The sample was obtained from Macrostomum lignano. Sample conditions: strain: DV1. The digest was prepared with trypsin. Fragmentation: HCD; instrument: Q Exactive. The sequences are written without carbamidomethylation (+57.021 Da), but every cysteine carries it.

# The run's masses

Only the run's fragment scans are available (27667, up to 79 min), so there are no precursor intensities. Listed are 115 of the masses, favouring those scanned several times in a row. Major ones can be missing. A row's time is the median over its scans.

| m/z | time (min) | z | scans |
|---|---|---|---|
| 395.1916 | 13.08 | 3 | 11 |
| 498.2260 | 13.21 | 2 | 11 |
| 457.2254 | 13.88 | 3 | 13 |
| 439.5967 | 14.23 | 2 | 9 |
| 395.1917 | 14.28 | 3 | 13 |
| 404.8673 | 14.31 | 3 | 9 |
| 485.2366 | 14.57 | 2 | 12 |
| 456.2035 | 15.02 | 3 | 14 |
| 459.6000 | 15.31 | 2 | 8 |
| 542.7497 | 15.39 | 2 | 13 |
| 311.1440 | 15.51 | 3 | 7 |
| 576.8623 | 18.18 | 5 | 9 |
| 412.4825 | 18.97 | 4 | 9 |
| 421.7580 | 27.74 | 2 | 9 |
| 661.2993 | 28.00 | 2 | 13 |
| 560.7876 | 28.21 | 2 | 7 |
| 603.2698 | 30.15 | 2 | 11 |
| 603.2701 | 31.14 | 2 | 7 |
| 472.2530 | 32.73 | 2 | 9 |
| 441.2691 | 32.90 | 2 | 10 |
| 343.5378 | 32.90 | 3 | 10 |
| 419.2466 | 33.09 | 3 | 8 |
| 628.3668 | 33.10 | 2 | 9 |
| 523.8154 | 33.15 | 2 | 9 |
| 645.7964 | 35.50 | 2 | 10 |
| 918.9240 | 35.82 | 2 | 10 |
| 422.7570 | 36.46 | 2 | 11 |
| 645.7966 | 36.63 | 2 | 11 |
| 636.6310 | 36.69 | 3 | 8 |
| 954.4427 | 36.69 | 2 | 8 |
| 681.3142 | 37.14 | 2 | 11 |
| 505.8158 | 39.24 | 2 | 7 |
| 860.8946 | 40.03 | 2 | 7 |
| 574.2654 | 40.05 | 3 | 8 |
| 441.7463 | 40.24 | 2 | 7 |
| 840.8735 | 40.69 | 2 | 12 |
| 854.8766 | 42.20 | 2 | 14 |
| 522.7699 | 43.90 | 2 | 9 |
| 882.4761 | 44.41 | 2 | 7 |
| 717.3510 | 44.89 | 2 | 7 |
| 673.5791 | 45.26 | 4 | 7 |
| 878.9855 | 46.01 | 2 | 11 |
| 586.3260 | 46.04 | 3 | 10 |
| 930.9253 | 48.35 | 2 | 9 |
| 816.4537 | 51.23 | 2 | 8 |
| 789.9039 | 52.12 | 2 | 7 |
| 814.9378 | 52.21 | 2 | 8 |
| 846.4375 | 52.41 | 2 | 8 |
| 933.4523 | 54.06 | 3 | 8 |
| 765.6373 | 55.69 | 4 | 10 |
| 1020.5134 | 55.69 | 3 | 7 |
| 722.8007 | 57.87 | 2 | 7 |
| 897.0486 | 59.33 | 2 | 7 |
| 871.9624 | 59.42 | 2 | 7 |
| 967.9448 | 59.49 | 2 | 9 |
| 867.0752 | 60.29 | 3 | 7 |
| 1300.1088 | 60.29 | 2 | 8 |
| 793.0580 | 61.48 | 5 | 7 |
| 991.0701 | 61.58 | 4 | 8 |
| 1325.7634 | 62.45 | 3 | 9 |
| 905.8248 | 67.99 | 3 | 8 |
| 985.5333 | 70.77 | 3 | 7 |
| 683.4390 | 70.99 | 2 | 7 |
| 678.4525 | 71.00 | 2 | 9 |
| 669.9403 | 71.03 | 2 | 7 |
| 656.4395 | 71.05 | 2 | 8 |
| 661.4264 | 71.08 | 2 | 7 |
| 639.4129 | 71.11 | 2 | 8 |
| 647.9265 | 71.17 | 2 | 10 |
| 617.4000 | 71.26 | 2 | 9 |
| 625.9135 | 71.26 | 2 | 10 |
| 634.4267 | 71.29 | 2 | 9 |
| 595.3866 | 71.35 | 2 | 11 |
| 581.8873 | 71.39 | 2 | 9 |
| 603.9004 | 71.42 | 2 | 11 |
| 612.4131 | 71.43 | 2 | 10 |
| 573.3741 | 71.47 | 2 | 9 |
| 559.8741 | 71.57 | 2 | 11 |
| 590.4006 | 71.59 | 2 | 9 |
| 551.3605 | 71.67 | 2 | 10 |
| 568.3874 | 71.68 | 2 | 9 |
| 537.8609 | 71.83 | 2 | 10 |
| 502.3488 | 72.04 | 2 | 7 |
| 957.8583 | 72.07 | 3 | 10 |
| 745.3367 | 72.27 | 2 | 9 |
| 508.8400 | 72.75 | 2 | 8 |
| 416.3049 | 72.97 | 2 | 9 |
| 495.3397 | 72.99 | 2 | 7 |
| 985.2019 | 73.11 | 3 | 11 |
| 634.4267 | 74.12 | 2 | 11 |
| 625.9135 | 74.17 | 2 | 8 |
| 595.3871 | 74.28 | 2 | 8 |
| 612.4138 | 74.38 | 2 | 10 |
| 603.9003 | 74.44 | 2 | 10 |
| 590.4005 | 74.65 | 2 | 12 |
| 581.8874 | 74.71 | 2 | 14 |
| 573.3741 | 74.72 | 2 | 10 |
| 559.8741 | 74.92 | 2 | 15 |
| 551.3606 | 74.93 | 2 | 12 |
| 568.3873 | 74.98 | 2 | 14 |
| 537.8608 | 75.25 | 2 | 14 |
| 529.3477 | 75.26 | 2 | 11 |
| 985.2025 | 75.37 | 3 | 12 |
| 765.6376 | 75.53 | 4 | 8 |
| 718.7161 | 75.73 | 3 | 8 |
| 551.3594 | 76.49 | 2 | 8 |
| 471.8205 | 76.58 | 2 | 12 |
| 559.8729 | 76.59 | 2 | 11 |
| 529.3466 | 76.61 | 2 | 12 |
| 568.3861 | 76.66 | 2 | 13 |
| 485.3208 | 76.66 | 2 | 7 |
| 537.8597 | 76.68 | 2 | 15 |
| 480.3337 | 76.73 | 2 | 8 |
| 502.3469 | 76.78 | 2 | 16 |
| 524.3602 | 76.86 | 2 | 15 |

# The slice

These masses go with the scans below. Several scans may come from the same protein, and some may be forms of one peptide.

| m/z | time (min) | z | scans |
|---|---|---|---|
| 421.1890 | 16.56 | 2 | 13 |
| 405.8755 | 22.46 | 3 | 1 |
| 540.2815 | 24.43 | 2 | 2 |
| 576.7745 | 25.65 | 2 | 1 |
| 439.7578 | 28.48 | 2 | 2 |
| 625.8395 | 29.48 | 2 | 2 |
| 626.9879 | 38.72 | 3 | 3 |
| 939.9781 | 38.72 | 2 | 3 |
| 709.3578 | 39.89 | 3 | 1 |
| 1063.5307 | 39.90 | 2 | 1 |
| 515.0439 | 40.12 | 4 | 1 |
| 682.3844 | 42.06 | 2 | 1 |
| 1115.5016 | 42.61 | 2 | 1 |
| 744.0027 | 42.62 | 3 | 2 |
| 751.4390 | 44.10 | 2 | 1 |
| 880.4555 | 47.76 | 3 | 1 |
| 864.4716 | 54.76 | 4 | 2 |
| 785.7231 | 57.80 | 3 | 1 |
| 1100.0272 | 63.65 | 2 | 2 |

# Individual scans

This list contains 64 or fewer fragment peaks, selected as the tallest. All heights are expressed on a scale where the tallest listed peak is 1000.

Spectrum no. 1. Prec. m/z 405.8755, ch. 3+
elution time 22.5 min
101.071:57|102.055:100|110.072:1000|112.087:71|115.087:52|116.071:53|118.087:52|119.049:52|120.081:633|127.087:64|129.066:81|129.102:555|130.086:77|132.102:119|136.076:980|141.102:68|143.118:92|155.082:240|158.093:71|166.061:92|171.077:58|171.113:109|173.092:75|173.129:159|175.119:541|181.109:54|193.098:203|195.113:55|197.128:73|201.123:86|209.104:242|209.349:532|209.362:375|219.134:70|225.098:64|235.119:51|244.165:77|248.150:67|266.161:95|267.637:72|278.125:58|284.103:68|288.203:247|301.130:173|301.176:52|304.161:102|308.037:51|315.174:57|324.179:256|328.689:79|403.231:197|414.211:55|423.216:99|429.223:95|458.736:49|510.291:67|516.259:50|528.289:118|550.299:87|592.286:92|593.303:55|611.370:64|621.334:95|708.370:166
Peak labels: 102.055 is a1 | 110.072 is Imm-H | 112.087 is Imm-R-17 | 120.081 is Imm-F | 158.093 is y1-17 | 173.092 is a2 | 175.119 is y1 | 304.161 is y2 | 403.231 is y3 | 414.211 is y7-18(2+) | 423.216 is y7(2+) | 458.736 is y8(2+) | 550.299 is y4 | 621.334 is y5 | 708.370 is y6
What it could be:
  EAVAHSAFVER - very strong
Protein: Heat shock protein 90 (hsp90, A0A0M4HFL9)

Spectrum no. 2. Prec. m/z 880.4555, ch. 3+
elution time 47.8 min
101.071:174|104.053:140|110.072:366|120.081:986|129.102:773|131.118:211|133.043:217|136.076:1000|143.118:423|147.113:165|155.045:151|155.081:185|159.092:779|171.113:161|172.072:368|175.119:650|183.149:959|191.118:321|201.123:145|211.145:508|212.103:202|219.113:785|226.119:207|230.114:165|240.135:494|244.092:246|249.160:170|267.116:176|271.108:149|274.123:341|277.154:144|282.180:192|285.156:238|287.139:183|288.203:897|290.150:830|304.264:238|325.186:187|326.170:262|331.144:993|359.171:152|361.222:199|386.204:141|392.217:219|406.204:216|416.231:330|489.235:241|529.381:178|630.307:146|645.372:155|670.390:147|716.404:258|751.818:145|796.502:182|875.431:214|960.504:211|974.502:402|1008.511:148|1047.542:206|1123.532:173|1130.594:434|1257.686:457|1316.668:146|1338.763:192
Peak labels: 101.071 is Imm-Q | 104.053 is Imm-M | 136.076 is Imm-Y | 175.119 is y1 | 288.203 is y2 | 645.372 is y5 | 716.404 is y6 | 796.502 is b7 | 1008.511 is y8 | 1123.532 is y9
What it could be:
  KRGLEVLYMTDPIDEYATQQLR - strong
Protein: Heat shock protein 90 (hsp90, A0A0M4HFL9)

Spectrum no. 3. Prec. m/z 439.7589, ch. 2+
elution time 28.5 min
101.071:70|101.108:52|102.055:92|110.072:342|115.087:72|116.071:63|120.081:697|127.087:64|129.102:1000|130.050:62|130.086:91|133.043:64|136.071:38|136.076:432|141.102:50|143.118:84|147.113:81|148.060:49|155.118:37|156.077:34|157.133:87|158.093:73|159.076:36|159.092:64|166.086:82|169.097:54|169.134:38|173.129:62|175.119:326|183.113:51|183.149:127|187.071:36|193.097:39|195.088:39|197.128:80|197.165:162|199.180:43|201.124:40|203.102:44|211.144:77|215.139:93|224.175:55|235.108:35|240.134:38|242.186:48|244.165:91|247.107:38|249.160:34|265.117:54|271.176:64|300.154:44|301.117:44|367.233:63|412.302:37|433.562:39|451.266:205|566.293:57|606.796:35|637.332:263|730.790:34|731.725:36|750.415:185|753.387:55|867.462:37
Peak labels: 101.108 is a1 | 136.076 is Imm-Y | 158.093 is y1-17 | 175.119 is y1 | 224.175 is b2-18 | 242.186 is b2 | 271.176 is y2-17 | 300.154 is LAD internal | 451.266 is y3 | 566.293 is y4 | 637.332 is y5 | 750.415 is y6
What it could be:
  KLADYLR - very strong
Protein: Heat shock protein 90 (hsp90, A0A0M4HFL9)

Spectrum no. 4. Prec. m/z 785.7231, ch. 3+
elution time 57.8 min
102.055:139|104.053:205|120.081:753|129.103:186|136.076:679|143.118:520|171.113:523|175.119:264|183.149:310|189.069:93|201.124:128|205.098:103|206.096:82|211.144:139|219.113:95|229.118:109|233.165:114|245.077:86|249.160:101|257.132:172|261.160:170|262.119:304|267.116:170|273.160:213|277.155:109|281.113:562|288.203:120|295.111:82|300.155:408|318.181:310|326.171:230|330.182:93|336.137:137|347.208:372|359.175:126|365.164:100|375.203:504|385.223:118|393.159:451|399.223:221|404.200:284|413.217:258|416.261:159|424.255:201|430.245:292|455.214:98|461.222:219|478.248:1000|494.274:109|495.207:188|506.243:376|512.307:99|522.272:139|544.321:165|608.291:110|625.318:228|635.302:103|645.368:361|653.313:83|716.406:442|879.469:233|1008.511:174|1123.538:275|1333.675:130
Compared with scan 2, the neutral mass is about 284.20 Da lighter. The peaks in common include scan 2's y1, y2, y5, y6, y8 and y9. Moved by the same mass: scan 2's b7 to 512.307 (b5 here).
Peak labels: 102.055 is Imm-E | 104.053 is Imm-M | 136.076 is Imm-Y | 143.118 is a2 | 171.113 is b2 | 175.119 is y1 | 288.203 is y2 | 300.155 is b3 | 326.171 is DPI internal | 399.223 is b4 | 416.261 is y3 | 455.214 is PIDE internal | 512.307 is b5 | 544.321 is y4 | 645.368 is y5 | 716.406 is y6 | 879.469 is y7 | 1008.511 is y8 | 1123.538 is y9 | 1333.675 is y11
What it could be:
  GLEVLYMTDPIDEYATQQLR - very strong
Protein: Heat shock protein 90 (hsp90, A0A0M4HFL9)

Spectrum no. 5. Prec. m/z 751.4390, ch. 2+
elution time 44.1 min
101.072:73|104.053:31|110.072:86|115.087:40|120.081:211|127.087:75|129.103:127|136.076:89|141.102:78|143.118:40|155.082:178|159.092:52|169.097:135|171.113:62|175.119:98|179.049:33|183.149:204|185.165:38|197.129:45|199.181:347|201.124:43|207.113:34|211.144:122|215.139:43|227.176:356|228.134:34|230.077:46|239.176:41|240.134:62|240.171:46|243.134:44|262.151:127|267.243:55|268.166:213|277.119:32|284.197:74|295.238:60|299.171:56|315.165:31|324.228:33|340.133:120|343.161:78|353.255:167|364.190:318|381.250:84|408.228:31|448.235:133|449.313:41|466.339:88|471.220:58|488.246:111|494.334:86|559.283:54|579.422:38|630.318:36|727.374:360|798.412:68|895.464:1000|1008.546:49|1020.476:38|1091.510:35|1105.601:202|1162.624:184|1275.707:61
Peak labels: 127.087 is GP-28 internal | 141.102 is PA-28 internal | 143.118 is LG-28 internal | 155.082 is GP internal | 169.097 is PA internal | 171.113 is LG internal | 175.119 is y1 | 183.149 is PL-28 internal | 199.181 is a2 | 211.144 is PL internal | 227.176 is b2 | 240.134 is APA internal | 262.151 is y2 | 268.166 is LGP internal | 284.197 is LLG internal | 364.190 is y7(2+) | 381.250 is LLGP internal | 448.235 is y9(2+) | 466.339 is a5 | 471.220 is y4-17 | 488.246 is y4 | 494.334 is b5 | 559.283 is y5 | 630.318 is y6 | 727.374 is y7 | 798.412 is y8 | 895.464 is y9 | 1008.546 is y10 | 1105.601 is y11 | 1162.624 is y12 | 1275.707 is y13
What it could be:
  LLLGPLPAPAAPESR - very strong
Protein: Insulin-degrading enzyme (BOX15_Mlig011578g1, A0A267GV93)

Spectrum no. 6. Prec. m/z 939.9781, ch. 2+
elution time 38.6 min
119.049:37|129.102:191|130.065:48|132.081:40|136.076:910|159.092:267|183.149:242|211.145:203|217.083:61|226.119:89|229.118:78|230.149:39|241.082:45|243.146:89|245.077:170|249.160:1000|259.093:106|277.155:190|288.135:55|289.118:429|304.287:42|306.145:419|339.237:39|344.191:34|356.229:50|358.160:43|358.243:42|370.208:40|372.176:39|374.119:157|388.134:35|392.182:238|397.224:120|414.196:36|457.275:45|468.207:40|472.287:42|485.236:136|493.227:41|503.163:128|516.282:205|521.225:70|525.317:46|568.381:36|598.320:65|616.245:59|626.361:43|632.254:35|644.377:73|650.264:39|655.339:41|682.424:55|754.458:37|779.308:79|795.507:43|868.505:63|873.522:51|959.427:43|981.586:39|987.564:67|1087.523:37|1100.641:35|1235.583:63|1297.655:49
Peak labels: 136.076 is Imm-Y | 159.092 is Imm-W | 183.149 is PI-28 internal | 211.145 is PI internal | 217.083 is DE-28 internal | 229.118 is ID internal | 230.149 is KT internal | 241.082 is EE-18 internal | 243.146 is NK internal | 245.077 is DE internal | 249.160 is a2 | 259.093 is EE internal | 277.155 is b2 | 288.135 is y2-18 | 306.145 is y2 | 339.237 is KPI internal | 344.191 is NKT internal | 356.229 is LNK internal | 358.160 is IDE internal | 358.243 is KTK internal | 372.176 is EEL internal | 374.119 is DEE internal | 388.134 is EEE internal | 392.182 is b3 | 397.224 is PIW internal | 457.275 is LNKT internal | 472.287 is NKTK internal | 493.227 is a4 | 503.163 is DEEE internal | 516.282 is y4 | 521.225 is b4 | 525.317 is KPIW internal | 626.361 is y5-18 | 632.254 is b5-18 | 644.377 is y5 | 650.264 is b5 | 779.308 is b6 | 873.522 is y7 | 987.564 is y8 | 1100.641 is y9 | 1235.583 is b10
What it could be:
  YIDEEELNKTKPIWT - very strong
Protein: Heat shock protein 90 (hsp90, A0A0M4HFL9)

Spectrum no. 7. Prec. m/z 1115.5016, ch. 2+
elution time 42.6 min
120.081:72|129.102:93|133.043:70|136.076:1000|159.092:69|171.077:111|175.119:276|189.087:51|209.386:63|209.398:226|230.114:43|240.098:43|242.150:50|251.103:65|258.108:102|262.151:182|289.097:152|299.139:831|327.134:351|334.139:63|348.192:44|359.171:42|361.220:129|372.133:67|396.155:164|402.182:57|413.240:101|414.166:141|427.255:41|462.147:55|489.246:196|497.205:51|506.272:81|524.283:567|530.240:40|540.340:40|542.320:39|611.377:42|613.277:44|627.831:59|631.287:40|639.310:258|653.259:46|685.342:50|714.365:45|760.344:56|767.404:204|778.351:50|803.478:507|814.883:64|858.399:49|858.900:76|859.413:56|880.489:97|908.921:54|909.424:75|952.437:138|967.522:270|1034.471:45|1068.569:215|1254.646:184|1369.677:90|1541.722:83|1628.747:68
Peak labels: 136.076 is Imm-Y | 159.092 is Imm-W | 171.077 is ST-18 internal | 175.119 is y1 | 189.087 is ST internal | 251.103 is YS internal | 262.151 is y2 | 299.139 is a2 | 327.134 is b2 | 361.220 is y3 | 396.155 is b3-18 | 414.166 is b3 | 497.205 is b4-18 | 506.272 is y4-18 | 524.283 is y4 | 627.831 is y10(2+) | 639.310 is y5 | 685.342 is y11(2+) | 767.404 is y6 | 814.883 is y14(2+) | 858.399 is y15(2+) | 858.900 is y15(2+) iso1 | 880.489 is y7 | 908.921 is y16(2+) | 909.424 is y16(2+) iso1 | 952.437 is y17(2+) | 967.522 is y8 | 1068.569 is y9 | 1254.646 is y10 | 1369.677 is y11 | 1541.722 is y13 | 1628.747 is y14
What it could be:
  YYSTSSGDDWTSLKDYVSR - very strong
Protein: Heat shock protein 90 (hsp90, A0A0M4HFL9)

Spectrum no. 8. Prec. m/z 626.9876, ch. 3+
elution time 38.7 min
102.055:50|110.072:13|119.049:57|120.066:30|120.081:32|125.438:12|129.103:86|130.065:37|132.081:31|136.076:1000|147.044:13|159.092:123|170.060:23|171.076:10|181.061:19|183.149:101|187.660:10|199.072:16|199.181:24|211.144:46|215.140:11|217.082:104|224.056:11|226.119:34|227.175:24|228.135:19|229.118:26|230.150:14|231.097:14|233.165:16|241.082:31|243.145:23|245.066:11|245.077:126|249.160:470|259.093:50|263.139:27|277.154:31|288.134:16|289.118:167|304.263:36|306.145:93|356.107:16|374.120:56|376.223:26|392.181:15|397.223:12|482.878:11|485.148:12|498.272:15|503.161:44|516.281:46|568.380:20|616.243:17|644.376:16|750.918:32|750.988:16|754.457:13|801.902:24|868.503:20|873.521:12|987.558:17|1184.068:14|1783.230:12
The same neutral mass as scan 6, in a different charge state and at about the same time. Shared peaks include scan 6's b2, b3, y2, y4, y5, y7 and y8.
Peak labels: 102.055 is y1-18 | 120.066 is y1 | 136.076 is Imm-Y | 159.092 is Imm-W | 183.149 is PI-28 internal | 211.144 is PI internal | 217.082 is DE-28 internal | 228.135 is LN internal | 229.118 is ID internal | 230.150 is KT internal | 231.097 is EE-28 internal | 241.082 is EE-18 internal | 243.145 is NK internal | 245.077 is DE internal | 249.160 is a2 | 259.093 is EE internal | 277.154 is b2 | 288.134 is y2-18 | 306.145 is y2 | 356.107 is DEE-18 internal | 374.120 is DEE internal | 392.181 is b3 | 397.223 is PIW internal | 498.272 is y4-18 | 503.161 is DEEE internal | 516.281 is y4 | 644.376 is y5 | 801.902 is y13(2+) | 873.521 is y7 | 987.558 is y8
What it could be:
  YIDEEELNKTKPIWT - very strong
Protein: Heat shock protein 90 (hsp90, A0A0M4HFL9)

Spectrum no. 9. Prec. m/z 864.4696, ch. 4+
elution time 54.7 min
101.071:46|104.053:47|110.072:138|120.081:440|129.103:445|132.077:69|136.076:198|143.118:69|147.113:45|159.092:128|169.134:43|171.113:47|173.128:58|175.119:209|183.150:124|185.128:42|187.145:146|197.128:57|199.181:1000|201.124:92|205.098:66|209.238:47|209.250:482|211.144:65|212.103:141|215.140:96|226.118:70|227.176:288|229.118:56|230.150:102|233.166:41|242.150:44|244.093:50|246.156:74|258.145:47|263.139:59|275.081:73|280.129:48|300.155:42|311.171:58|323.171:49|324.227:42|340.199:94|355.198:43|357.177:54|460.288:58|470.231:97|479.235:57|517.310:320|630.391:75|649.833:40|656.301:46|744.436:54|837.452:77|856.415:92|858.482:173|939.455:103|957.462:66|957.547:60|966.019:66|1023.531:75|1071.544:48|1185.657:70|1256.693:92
Peak labels: 104.053 is Imm-M | 175.119 is y1 | 199.181 is a2 | 227.176 is b2 | 246.156 is y2 | 258.145 is SGI internal | 300.155 is ADL internal | 324.227 is b3 | 340.199 is PNK internal | 460.288 is y4 | 517.310 is y5 | 630.391 is y6 | 656.301 is PNKSDN internal | 744.436 is y7 | 837.452 is y16(2+) | 858.482 is y8 | 957.547 is y9 | 966.019 is y19(2+) | 1023.531 is y20(2+) | 1185.657 is y11 | 1256.693 is y12
What it could be:
  IIPNKSDNSLTIIDSGIGMTKADLVNNLGTIAR - strong
Protein: Heat shock protein 90 (hsp90, A0A0M4HFL9)

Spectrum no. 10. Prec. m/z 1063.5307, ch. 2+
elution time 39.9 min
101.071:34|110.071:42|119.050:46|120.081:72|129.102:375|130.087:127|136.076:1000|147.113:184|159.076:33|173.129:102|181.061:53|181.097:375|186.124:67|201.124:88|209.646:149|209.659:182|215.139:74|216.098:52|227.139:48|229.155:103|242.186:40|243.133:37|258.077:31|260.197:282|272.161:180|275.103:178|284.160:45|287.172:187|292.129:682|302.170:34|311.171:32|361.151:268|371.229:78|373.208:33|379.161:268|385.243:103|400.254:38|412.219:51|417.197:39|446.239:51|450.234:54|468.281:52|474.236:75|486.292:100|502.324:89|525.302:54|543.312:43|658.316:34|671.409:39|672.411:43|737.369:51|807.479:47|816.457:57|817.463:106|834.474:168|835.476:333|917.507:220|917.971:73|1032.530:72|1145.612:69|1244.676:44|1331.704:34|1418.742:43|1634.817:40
Peak labels: 101.071 is Imm-Q | 129.102 is y1-18 | 130.087 is y1-17 | 136.076 is Imm-Y | 147.113 is y1 | 173.129 is SL-28 internal | 201.124 is SL internal | 215.139 is LT internal | 216.098 is QS internal | 242.186 is y2-18 | 243.133 is LE internal | 260.197 is y2 | 275.103 is b2-17 | 284.160 is SLT-18 internal | 292.129 is b2 | 302.170 is SLT internal | 361.151 is b3-18 | 371.229 is y3-18 | 379.161 is b3 | 417.197 is SLTD internal | 474.236 is b4-18 | 502.324 is y4 | 917.507 is y8 | 917.971 is y17(2+) | 1032.530 is y9 | 1145.612 is y10 | 1244.676 is y11 | 1331.704 is y12 | 1418.742 is y13 | 1634.817 is y15
What it could be:
  YQSLTDSSVLDSGRDLEIK - very strong
Protein: Heat shock protein 90 (hsp90, A0A0M4HFL9)

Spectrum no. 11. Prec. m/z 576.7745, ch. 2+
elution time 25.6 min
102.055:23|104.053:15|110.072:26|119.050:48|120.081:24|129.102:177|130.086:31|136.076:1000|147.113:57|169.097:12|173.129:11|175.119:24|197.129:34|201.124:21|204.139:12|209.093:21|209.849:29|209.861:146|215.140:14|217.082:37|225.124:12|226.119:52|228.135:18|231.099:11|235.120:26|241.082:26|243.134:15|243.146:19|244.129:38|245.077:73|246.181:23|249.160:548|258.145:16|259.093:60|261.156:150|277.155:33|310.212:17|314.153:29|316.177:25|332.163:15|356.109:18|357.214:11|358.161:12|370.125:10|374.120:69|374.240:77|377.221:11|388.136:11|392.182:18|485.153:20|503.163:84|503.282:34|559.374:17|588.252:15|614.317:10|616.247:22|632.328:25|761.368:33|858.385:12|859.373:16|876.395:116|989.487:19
Against scan 8, this peptide measures about 726.41 Da lighter. Recurring here: scan 8's b2 and b3. Moved by the same mass: that scan's y7 to 147.113 (y1 here), y8 to 261.156 (y2 here).
Peak labels: 102.055 is Imm-E | 129.102 is y1-18 | 130.086 is y1-17 | 136.076 is Imm-Y | 147.113 is y1 | 215.140 is EL-28 internal | 217.082 is DE-28 internal | 225.124 is EL-18 internal | 228.135 is LN internal | 231.099 is EE-28 internal | 241.082 is EE-18 internal | 243.134 is EL internal | 243.146 is y2-18 | 244.129 is y2-17 | 245.077 is DE internal | 249.160 is a2 | 259.093 is EE internal | 261.156 is y2 | 277.155 is b2 | 356.109 is DEE-18 internal | 357.214 is y3-17 | 358.161 is IDE internal | 370.125 is EEE-18 internal | 374.120 is DEE internal | 374.240 is y3 | 388.136 is EEE internal | 392.182 is b3 | 503.163 is DEEE internal | 503.282 is y4 | 614.317 is y5-18 | 632.328 is y5 | 761.368 is y6 | 858.385 is y7-18 | 859.373 is y7-17 | 876.395 is y7 | 989.487 is y8
What it could be:
  YIDEEELNK - very strong
Protein: Heat shock protein 90 (hsp90, A0A0M4HFL9)

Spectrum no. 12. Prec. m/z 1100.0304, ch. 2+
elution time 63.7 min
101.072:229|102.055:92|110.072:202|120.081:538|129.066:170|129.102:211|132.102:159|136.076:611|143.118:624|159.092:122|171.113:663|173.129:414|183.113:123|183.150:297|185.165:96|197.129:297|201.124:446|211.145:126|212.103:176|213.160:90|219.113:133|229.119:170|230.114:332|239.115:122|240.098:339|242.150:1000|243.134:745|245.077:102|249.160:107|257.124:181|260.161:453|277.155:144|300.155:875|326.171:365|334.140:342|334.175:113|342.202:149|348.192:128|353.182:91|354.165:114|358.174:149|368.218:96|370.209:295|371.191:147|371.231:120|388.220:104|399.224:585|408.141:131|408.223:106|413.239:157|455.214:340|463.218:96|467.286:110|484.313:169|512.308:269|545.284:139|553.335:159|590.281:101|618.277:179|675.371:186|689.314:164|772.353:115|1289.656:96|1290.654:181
Relative to scan 4, this peptide measures about 156.10 Da lighter. The peaks in common include scan 4's b2, b3, b4 and b5. Shifted by that mass: that scan's y2 to 132.102 (y1 here), y3 to 260.161 (y2 here), y4 to 388.220 (y3 here).
Peak labels: 101.072 is Imm-Q | 102.055 is Imm-E | 132.102 is y1 | 136.076 is Imm-Y | 143.118 is a2 | 171.113 is b2 | 242.150 is y2-18 | 243.134 is y2-17 | 260.161 is y2 | 300.155 is b3 | 326.171 is DPI internal | 342.202 is LEV internal | 358.174 is TQQ internal | 370.209 is y3-18 | 371.191 is y3-17 | 371.231 is a4 | 388.220 is y3 | 399.224 is b4 | 408.141 is DEY internal | 455.214 is PIDE internal | 484.313 is a5 | 512.308 is b5 | 618.277 is PIDEY internal | 675.371 is b6 | 689.314 is PIDEYA internal
What it could be:
  GLEVLYMTDPIDEYATQQL - strong
Protein: Heat shock protein 90 (hsp90, A0A0M4HFL9)

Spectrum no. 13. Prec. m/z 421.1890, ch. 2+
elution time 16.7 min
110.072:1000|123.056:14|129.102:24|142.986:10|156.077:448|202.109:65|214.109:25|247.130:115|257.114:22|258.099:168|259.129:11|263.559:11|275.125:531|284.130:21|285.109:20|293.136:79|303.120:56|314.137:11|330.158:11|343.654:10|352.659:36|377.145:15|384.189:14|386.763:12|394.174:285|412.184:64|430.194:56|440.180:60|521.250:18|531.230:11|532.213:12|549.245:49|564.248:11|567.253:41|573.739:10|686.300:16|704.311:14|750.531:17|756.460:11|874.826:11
Peak labels: no assignments
What it could be: no reliable match

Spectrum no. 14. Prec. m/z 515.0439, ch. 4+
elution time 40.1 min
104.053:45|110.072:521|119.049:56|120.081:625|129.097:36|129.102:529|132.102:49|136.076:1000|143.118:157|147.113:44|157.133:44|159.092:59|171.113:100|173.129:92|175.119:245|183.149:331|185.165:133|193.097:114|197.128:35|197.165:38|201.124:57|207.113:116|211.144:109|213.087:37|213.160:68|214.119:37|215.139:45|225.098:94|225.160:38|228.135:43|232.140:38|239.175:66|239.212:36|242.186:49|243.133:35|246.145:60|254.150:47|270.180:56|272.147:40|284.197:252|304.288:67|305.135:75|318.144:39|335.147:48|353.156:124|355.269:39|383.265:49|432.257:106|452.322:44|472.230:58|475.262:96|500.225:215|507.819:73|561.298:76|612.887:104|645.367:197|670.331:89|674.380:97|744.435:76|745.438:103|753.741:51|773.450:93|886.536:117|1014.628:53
Peak labels: 110.072 is Imm-H | 120.081 is Imm-F | 136.076 is Imm-Y | 143.118 is IG-28 internal | 171.113 is IG internal | 175.119 is y1 | 183.149 is PI-28 internal | 185.165 is LV-28 internal | 211.144 is PI internal | 213.160 is LV internal | 215.139 is LE-28 internal | 225.098 is b2 | 242.186 is IK internal | 243.133 is LE internal | 272.147 is y4-18(2+) | 318.144 is GYP internal | 335.147 is b3-18 | 353.156 is b3 | 355.269 is IKL internal | 432.257 is y3 | 452.322 is PIKL internal | 472.230 is a4 | 500.225 is b4 | 507.819 is y8(2+) | 561.298 is y4 | 612.887 is y10(2+) | 670.331 is b6 | 674.380 is y5 | 773.450 is y6 | 886.536 is y7 | 1014.628 is y8
What it could be:
  HSQFIGYPIKLVLEKER - very strong
Protein: Heat shock protein 90 (hsp90, A0A0M4HFL9)

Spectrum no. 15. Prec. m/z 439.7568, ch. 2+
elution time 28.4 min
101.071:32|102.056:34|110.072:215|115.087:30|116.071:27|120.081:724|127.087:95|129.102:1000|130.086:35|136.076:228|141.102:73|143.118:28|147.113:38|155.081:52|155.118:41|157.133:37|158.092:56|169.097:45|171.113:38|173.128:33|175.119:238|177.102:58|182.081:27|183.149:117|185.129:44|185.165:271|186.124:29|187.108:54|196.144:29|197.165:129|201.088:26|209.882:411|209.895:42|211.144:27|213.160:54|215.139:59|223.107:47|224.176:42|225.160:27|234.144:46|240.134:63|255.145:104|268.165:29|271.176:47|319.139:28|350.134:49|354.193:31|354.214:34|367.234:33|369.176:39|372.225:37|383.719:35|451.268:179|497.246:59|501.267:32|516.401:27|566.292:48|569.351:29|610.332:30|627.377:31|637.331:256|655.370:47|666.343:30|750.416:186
Same precursor as scan 3 and at about the same time. Recurring here: that scan's y1, y3, y4, y5 and y6.
Peak labels: 136.076 is Imm-Y | 158.092 is y1-17 | 175.119 is y1 | 224.176 is b2-18 | 225.160 is b2-17 | 271.176 is y2-17 | 350.134 is ADY internal | 451.268 is y3 | 566.292 is y4 | 637.331 is y5 | 750.416 is y6
What it could be:
  KLADYLR - very strong
Protein: Heat shock protein 90 (hsp90, A0A0M4HFL9)

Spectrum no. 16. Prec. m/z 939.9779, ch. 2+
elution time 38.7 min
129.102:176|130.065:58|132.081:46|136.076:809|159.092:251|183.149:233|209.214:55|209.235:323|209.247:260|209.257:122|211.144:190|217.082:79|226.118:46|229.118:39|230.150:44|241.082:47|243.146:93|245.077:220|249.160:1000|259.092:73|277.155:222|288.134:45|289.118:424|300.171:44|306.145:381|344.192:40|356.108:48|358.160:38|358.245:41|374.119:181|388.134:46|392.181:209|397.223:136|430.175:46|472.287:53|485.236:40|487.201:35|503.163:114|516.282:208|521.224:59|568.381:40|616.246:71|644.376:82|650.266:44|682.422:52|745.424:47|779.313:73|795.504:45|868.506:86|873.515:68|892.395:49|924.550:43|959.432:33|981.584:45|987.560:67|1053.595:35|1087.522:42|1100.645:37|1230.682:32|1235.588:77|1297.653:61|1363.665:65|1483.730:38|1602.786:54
The same neutral mass as scan 8, in a different charge state and at about the same time. The peaks in common include that scan's b2, b3, y2, y4, y5, y7 and y8.
Peak labels: 136.076 is Imm-Y | 159.092 is Imm-W | 183.149 is PI-28 internal | 211.144 is PI internal | 217.082 is DE-28 internal | 229.118 is ID internal | 230.150 is KT internal | 241.082 is EE-18 internal | 243.146 is NK internal | 245.077 is DE internal | 249.160 is a2 | 259.092 is EE internal | 277.155 is b2 | 288.134 is y2-18 | 300.171 is IW internal | 306.145 is y2 | 344.192 is NKT internal | 356.108 is DEE-18 internal | 358.160 is IDE internal | 358.245 is KTK internal | 374.119 is DEE internal | 388.134 is EEE internal | 392.181 is b3 | 397.223 is PIW internal | 472.287 is NKTK internal | 487.201 is IDEE internal | 503.163 is DEEE internal | 516.282 is y4 | 521.224 is b4 | 644.376 is y5 | 650.266 is b5 | 745.424 is y6 | 779.313 is b6 | 873.515 is y7 | 892.395 is b7 | 987.560 is y8 | 1100.645 is y9 | 1235.588 is b10 | 1363.665 is b11 | 1602.786 is y13
What it could be:
  YIDEEELNKTKPIWT - very strong
Protein: Heat shock protein 90 (hsp90, A0A0M4HFL9)

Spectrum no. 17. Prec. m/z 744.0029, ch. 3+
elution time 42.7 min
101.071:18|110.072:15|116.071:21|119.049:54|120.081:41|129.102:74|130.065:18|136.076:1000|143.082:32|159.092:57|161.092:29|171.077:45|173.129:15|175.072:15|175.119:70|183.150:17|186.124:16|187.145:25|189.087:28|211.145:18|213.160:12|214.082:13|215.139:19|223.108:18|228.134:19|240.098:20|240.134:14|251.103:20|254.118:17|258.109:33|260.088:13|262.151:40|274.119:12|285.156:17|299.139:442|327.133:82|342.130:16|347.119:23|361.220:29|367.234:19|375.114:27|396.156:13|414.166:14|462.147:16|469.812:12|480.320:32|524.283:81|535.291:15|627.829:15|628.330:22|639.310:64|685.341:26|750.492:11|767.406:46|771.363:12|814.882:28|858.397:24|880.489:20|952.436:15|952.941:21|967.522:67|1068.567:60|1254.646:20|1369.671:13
The same neutral mass as scan 7, at another charge and at about the same time. Shared peaks include that scan's y9, y10, y10(2+), y11, y11(2+), y14(2+), y15(2+) and y17(2+).
Peak labels: 136.076 is Imm-Y | 159.092 is Imm-W | 161.092 is ST-28 internal | 171.077 is ST-18 internal | 175.072 is SS internal | 175.119 is y1 | 189.087 is ST internal | 223.108 is YS-28 internal | 251.103 is YS internal | 260.088 is SGD internal | 262.151 is y2 | 299.139 is a2 | 327.133 is b2 | 347.119 is SSGD internal | 361.220 is y3 | 375.114 is SGDD internal | 396.156 is b3-18 | 414.166 is b3 | 524.283 is y4 | 627.829 is y10(2+) | 628.330 is y10(2+) iso1 | 639.310 is y5 | 685.341 is y11(2+) | 767.406 is y6 | 771.363 is y13(2+) | 814.882 is y14(2+) | 858.397 is y15(2+) | 880.489 is y7 | 952.436 is y17(2+) | 952.941 is y17(2+) iso1 | 967.522 is y8 | 1068.567 is y9 | 1254.646 is y10 | 1369.671 is y11
What it could be:
  YYSTSSGDDWTSLKDYVSR - very strong
Protein: Heat shock protein 90 (hsp90, A0A0M4HFL9)

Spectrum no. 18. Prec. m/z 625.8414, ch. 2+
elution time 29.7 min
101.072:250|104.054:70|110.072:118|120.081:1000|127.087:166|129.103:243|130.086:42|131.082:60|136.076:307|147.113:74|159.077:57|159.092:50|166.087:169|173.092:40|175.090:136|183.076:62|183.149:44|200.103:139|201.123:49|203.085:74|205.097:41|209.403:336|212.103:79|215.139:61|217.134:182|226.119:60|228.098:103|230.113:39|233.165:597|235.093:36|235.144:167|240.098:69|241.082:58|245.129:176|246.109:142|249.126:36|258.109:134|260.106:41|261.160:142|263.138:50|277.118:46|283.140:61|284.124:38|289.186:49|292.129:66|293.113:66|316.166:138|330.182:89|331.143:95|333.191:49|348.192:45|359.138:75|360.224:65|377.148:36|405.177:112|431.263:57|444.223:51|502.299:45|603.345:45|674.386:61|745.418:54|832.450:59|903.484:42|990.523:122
Peak labels: 120.081 is Imm-F | 129.103 is y1-18 | 130.086 is y1-17 | 147.113 is y1 | 201.123 is y2-17 | 212.103 is ASA-18 internal | 228.098 is SAS-18 internal | 230.113 is ASA internal | 233.165 is a2 | 246.109 is SAS internal | 261.160 is b2 | 289.186 is y3 | 330.182 is b3-18 | 348.192 is b3 | 360.224 is y4 | 431.263 is y5 | 502.299 is y6 | 603.345 is y7 | 674.386 is y8 | 745.418 is y9 | 832.450 is y10 | 903.484 is y11 | 990.523 is y12
What it could be:
  FLSASAATAAAAAK - very strong
Protein: Insulin-degrading enzyme (BOX15_Mlig011578g1, A0A267GV93)

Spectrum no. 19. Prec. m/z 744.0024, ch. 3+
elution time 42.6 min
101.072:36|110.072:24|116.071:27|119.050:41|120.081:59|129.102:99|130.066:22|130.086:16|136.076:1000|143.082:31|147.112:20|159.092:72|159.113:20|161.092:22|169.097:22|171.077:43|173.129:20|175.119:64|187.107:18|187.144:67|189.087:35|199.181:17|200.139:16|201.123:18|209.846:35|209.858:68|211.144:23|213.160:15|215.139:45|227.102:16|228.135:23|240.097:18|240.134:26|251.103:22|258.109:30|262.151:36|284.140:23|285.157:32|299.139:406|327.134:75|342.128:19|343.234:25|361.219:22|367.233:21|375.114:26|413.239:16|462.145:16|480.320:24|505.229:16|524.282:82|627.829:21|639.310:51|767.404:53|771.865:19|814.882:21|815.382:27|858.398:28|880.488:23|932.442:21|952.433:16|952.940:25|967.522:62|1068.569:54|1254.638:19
The same precursor as scan 17 and at about the same time. The peaks in common include scan 17's y7, y8, y9, y10, y10(2+), y14(2+), y15(2+) and y17(2+).
Peak labels: 136.076 is Imm-Y | 159.092 is Imm-W | 159.113 is VS-28 internal | 161.092 is ST-28 internal | 169.097 is VS-18 internal | 171.077 is ST-18 internal | 173.129 is SL-28 internal | 175.119 is y1 | 187.107 is VS internal | 189.087 is ST internal | 201.123 is SL internal | 251.103 is YS internal | 262.151 is y2 | 299.139 is a2 | 327.134 is b2 | 361.219 is y3 | 375.114 is SGDD internal | 524.282 is y4 | 627.829 is y10(2+) | 639.310 is y5 | 767.404 is y6 | 814.882 is y14(2+) | 815.382 is y14(2+) iso1 | 858.398 is y15(2+) | 880.488 is y7 | 952.433 is y17(2+) | 952.940 is y17(2+) iso1 | 967.522 is y8 | 1068.569 is y9 | 1254.638 is y10
What it could be:
  YYSTSSGDDWTSLKDYVSR - very strong
Protein: Heat shock protein 90 (hsp90, A0A0M4HFL9)

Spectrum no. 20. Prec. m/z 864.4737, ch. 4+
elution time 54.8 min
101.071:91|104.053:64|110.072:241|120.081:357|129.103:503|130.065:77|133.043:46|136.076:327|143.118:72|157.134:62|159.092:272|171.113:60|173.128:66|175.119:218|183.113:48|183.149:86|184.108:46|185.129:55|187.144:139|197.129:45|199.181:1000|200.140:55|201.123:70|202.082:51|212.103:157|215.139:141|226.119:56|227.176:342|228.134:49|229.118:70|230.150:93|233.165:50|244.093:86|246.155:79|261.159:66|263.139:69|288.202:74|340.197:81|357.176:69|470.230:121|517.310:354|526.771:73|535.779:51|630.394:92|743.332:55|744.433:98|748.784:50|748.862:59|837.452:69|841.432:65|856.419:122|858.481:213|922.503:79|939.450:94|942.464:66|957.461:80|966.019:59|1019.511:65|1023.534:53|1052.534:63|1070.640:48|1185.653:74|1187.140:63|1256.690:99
The same precursor as scan 9 and at about the same time. Shared peaks include that scan's y6, y7, y8, y11, y12, y16(2+), y19(2+) and y20(2+).
Peak labels: 104.053 is Imm-M | 175.119 is y1 | 199.181 is a2 | 227.176 is b2 | 228.134 is GIG internal | 246.155 is y2 | 340.197 is PNK internal | 517.310 is y5 | 630.394 is y6 | 744.433 is y7 | 837.452 is y16(2+) | 858.481 is y8 | 922.503 is y18(2+) | 966.019 is y19(2+) | 1023.534 is y20(2+) | 1070.640 is y10 | 1185.653 is y11 | 1187.140 is y23(2+) | 1256.690 is y12
What it could be:
  IIPNKSDNSLTIIDSGIGMTKADLVNNLGTIAR - strong
Protein: Heat shock protein 90 (hsp90, A0A0M4HFL9)

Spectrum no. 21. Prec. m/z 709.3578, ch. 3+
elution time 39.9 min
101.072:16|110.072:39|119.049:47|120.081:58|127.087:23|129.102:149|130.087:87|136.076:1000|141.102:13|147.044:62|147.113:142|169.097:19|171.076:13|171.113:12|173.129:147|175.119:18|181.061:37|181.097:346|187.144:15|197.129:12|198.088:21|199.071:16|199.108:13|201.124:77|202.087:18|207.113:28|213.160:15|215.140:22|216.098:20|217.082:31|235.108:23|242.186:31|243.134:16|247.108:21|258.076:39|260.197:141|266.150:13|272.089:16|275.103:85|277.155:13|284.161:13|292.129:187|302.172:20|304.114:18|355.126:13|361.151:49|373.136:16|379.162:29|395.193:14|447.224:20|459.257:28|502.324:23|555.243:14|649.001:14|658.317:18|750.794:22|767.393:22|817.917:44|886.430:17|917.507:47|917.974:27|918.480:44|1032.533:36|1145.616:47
Same neutral mass as scan 10, in a different charge state and at about the same time. Shared peaks include scan 10's b3, y1, y2, y4, y8, y9, y10 and y17(2+).
Peak labels: 101.072 is Imm-Q | 129.102 is y1-18 | 130.087 is y1-17 | 136.076 is Imm-Y | 147.113 is y1 | 173.129 is SL-28 internal | 187.144 is LT-28 internal | 197.129 is LT-18 internal | 198.088 is QS-18 internal | 199.071 is TD-18 internal | 201.124 is SL internal | 213.160 is VL internal | 215.140 is LT internal | 216.098 is QS internal | 217.082 is TD internal | 242.186 is y2-18 | 243.134 is LE internal | 260.197 is y2 | 275.103 is b2-17 | 284.161 is SLT-18 internal | 292.129 is b2 | 302.172 is SLT internal | 304.114 is TDS internal | 361.151 is b3-18 | 379.162 is b3 | 459.257 is y8(2+) | 502.324 is y4 | 767.393 is y14(2+) | 817.917 is y15(2+) | 917.507 is y8 | 917.974 is y17(2+) | 918.480 is y17(2+) iso1 | 1032.533 is y9 | 1145.616 is y10
What it could be:
  YQSLTDSSVLDSGRDLEIK - very strong
Protein: Heat shock protein 90 (hsp90, A0A0M4HFL9)

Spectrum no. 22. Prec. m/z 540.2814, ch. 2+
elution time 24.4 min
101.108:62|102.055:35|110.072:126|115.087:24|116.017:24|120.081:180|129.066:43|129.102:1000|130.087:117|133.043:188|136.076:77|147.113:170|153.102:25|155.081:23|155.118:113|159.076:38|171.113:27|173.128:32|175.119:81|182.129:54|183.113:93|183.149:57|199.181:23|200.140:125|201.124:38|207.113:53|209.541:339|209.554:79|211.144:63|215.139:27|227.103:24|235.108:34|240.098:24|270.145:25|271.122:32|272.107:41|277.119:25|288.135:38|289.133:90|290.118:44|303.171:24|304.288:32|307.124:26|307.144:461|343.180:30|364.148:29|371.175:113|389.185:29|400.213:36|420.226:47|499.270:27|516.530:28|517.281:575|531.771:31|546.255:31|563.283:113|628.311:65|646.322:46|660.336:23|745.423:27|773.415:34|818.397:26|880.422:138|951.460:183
Peak labels: 101.108 is a1 | 102.055 is Imm-E | 120.081 is Imm-F | 129.102 is y1-18 | 130.087 is y1-17 | 133.043 is Imm-C(cam) | 147.113 is y1 | 159.076 is AS internal | 182.129 is b2-18 | 183.113 is b2-17 | 183.149 is PL-28 internal | 200.140 is b2 | 207.113 is SF-28 internal | 211.144 is PL internal | 227.103 is EP internal | 235.108 is SF internal | 270.145 is b3-17 | 277.119 is FE internal | 289.133 is y2-18 | 290.118 is y2-17 | 307.144 is y2 | 364.148 is SFE internal | 371.175 is PLC internal | 420.226 is y3 | 499.270 is y4-18 | 517.281 is y4 | 531.771 is precursor-17(2+) | 546.255 is b5-17 | 563.283 is b5 | 628.311 is y5-18 | 646.322 is y5 | 660.336 is b6 | 745.423 is a7 | 773.415 is b7 | 880.422 is y7 | 951.460 is y8
What it could be:
  KASFEPLCK - very strong
Protein: Heat shock protein 90 (hsp90, A0A0M4HFL9)

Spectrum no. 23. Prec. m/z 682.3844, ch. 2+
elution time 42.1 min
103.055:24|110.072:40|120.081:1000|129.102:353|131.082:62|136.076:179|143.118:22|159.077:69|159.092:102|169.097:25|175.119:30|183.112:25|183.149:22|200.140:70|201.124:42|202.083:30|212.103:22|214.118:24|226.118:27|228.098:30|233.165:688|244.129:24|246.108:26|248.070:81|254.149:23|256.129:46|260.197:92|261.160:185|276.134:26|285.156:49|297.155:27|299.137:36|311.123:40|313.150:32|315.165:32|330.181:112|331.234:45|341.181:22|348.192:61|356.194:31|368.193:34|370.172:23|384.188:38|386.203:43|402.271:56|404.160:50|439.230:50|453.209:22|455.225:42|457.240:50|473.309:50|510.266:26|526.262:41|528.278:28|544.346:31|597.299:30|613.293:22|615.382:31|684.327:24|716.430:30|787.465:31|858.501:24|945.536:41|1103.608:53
Compared with scan 18, the neutral mass is about 113.09 Da heavier. Recurring here: scan 18's b2 and b3. Shifted by that mass: scan 18's y1 to 260.197 (y2 here), y3 to 402.271 (y4 here), y4 to 473.309 (y5 here), y5 to 544.346 (y6 here), y6 to 615.382 (y7 here).
Peak labels: 120.081 is Imm-F | 131.082 is SA-28 internal | 159.077 is SA internal | 183.112 is LS-18 internal | 200.140 is AK internal | 201.124 is LS internal | 214.118 is AAA internal | 226.118 is AAT-18 internal | 228.098 is SAS-18 internal | 233.165 is a2 | 244.129 is AAT internal | 246.108 is SAS internal | 260.197 is y2 | 261.160 is b2 | 285.156 is AAAA internal | 315.165 is AATA internal | 330.181 is b3-18 | 331.234 is y3 | 348.192 is b3 | 402.271 is y4 | 473.309 is y5 | 544.346 is y6 | 615.382 is y7 | 716.430 is y8 | 787.465 is y9 | 858.501 is y10 | 945.536 is y11 | 1103.608 is y13
What it could be:
  FLSASAATAAAAAKL - very strong
Protein: Insulin-degrading enzyme (BOX15_Mlig011578g1, A0A267GV93)

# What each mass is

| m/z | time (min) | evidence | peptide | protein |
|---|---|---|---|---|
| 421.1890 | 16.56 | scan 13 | unknown | - |
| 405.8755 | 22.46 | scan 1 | EAVAHSAFVER | hsp90 |
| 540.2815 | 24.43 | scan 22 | KASFEPLCK | hsp90 |
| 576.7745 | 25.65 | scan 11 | YIDEEELNK | hsp90 |
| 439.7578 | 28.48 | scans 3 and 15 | KLADYLR | hsp90 |
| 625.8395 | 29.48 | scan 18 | FLSASAATAAAAAK | Insulin-degrading enzyme (A0A267GV93) |
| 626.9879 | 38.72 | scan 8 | YIDEEELNKTKPIWT | hsp90 |
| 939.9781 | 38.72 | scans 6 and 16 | YIDEEELNKTKPIWT | hsp90 |
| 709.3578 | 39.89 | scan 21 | YQSLTDSSVLDSGRDLEIK | hsp90 |
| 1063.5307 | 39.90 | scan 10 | YQSLTDSSVLDSGRDLEIK | hsp90 |
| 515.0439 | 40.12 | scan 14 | HSQFIGYPIKLVLEKER | hsp90 |
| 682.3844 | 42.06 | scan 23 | FLSASAATAAAAAKL | Insulin-degrading enzyme (A0A267GV93) |
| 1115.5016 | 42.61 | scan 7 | YYSTSSGDDWTSLKDYVSR | hsp90 |
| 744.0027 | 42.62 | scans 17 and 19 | YYSTSSGDDWTSLKDYVSR | hsp90 |
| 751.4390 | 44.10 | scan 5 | LLLGPLPAPAAPESR | Insulin-degrading enzyme (A0A267GV93) |
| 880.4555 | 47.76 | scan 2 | KRGLEVLYMTDPIDEYATQQLR | hsp90 |
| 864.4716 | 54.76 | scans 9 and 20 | IIPNKSDNSLTIIDSGIGMTKADLVNNLGTIAR | hsp90 |
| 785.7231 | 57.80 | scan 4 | GLEVLYMTDPIDEYATQQLR | hsp90 |
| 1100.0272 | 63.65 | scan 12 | GLEVLYMTDPIDEYATQQL | hsp90 |

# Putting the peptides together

- Scans 1, 2, 3, 4, 6, 7, 8, 9, 10, 11, 12, 14, 15, 16, 17, 19, 20, 21 and 22: 12 peptides of Heat shock protein 90 (hsp90, A0A0M4HFL9). These scans cover residues 50-101, 199-215, 270-284, 444-469, 486-496, 499-520 and 551-559 of its 720 residues.
- Scans 5, 18 and 23: 3 peptides of Insulin-degrading enzyme (BOX15_Mlig011578g1, A0A267GV93). These scans cover residues 1034-1063 of its 1063 residues.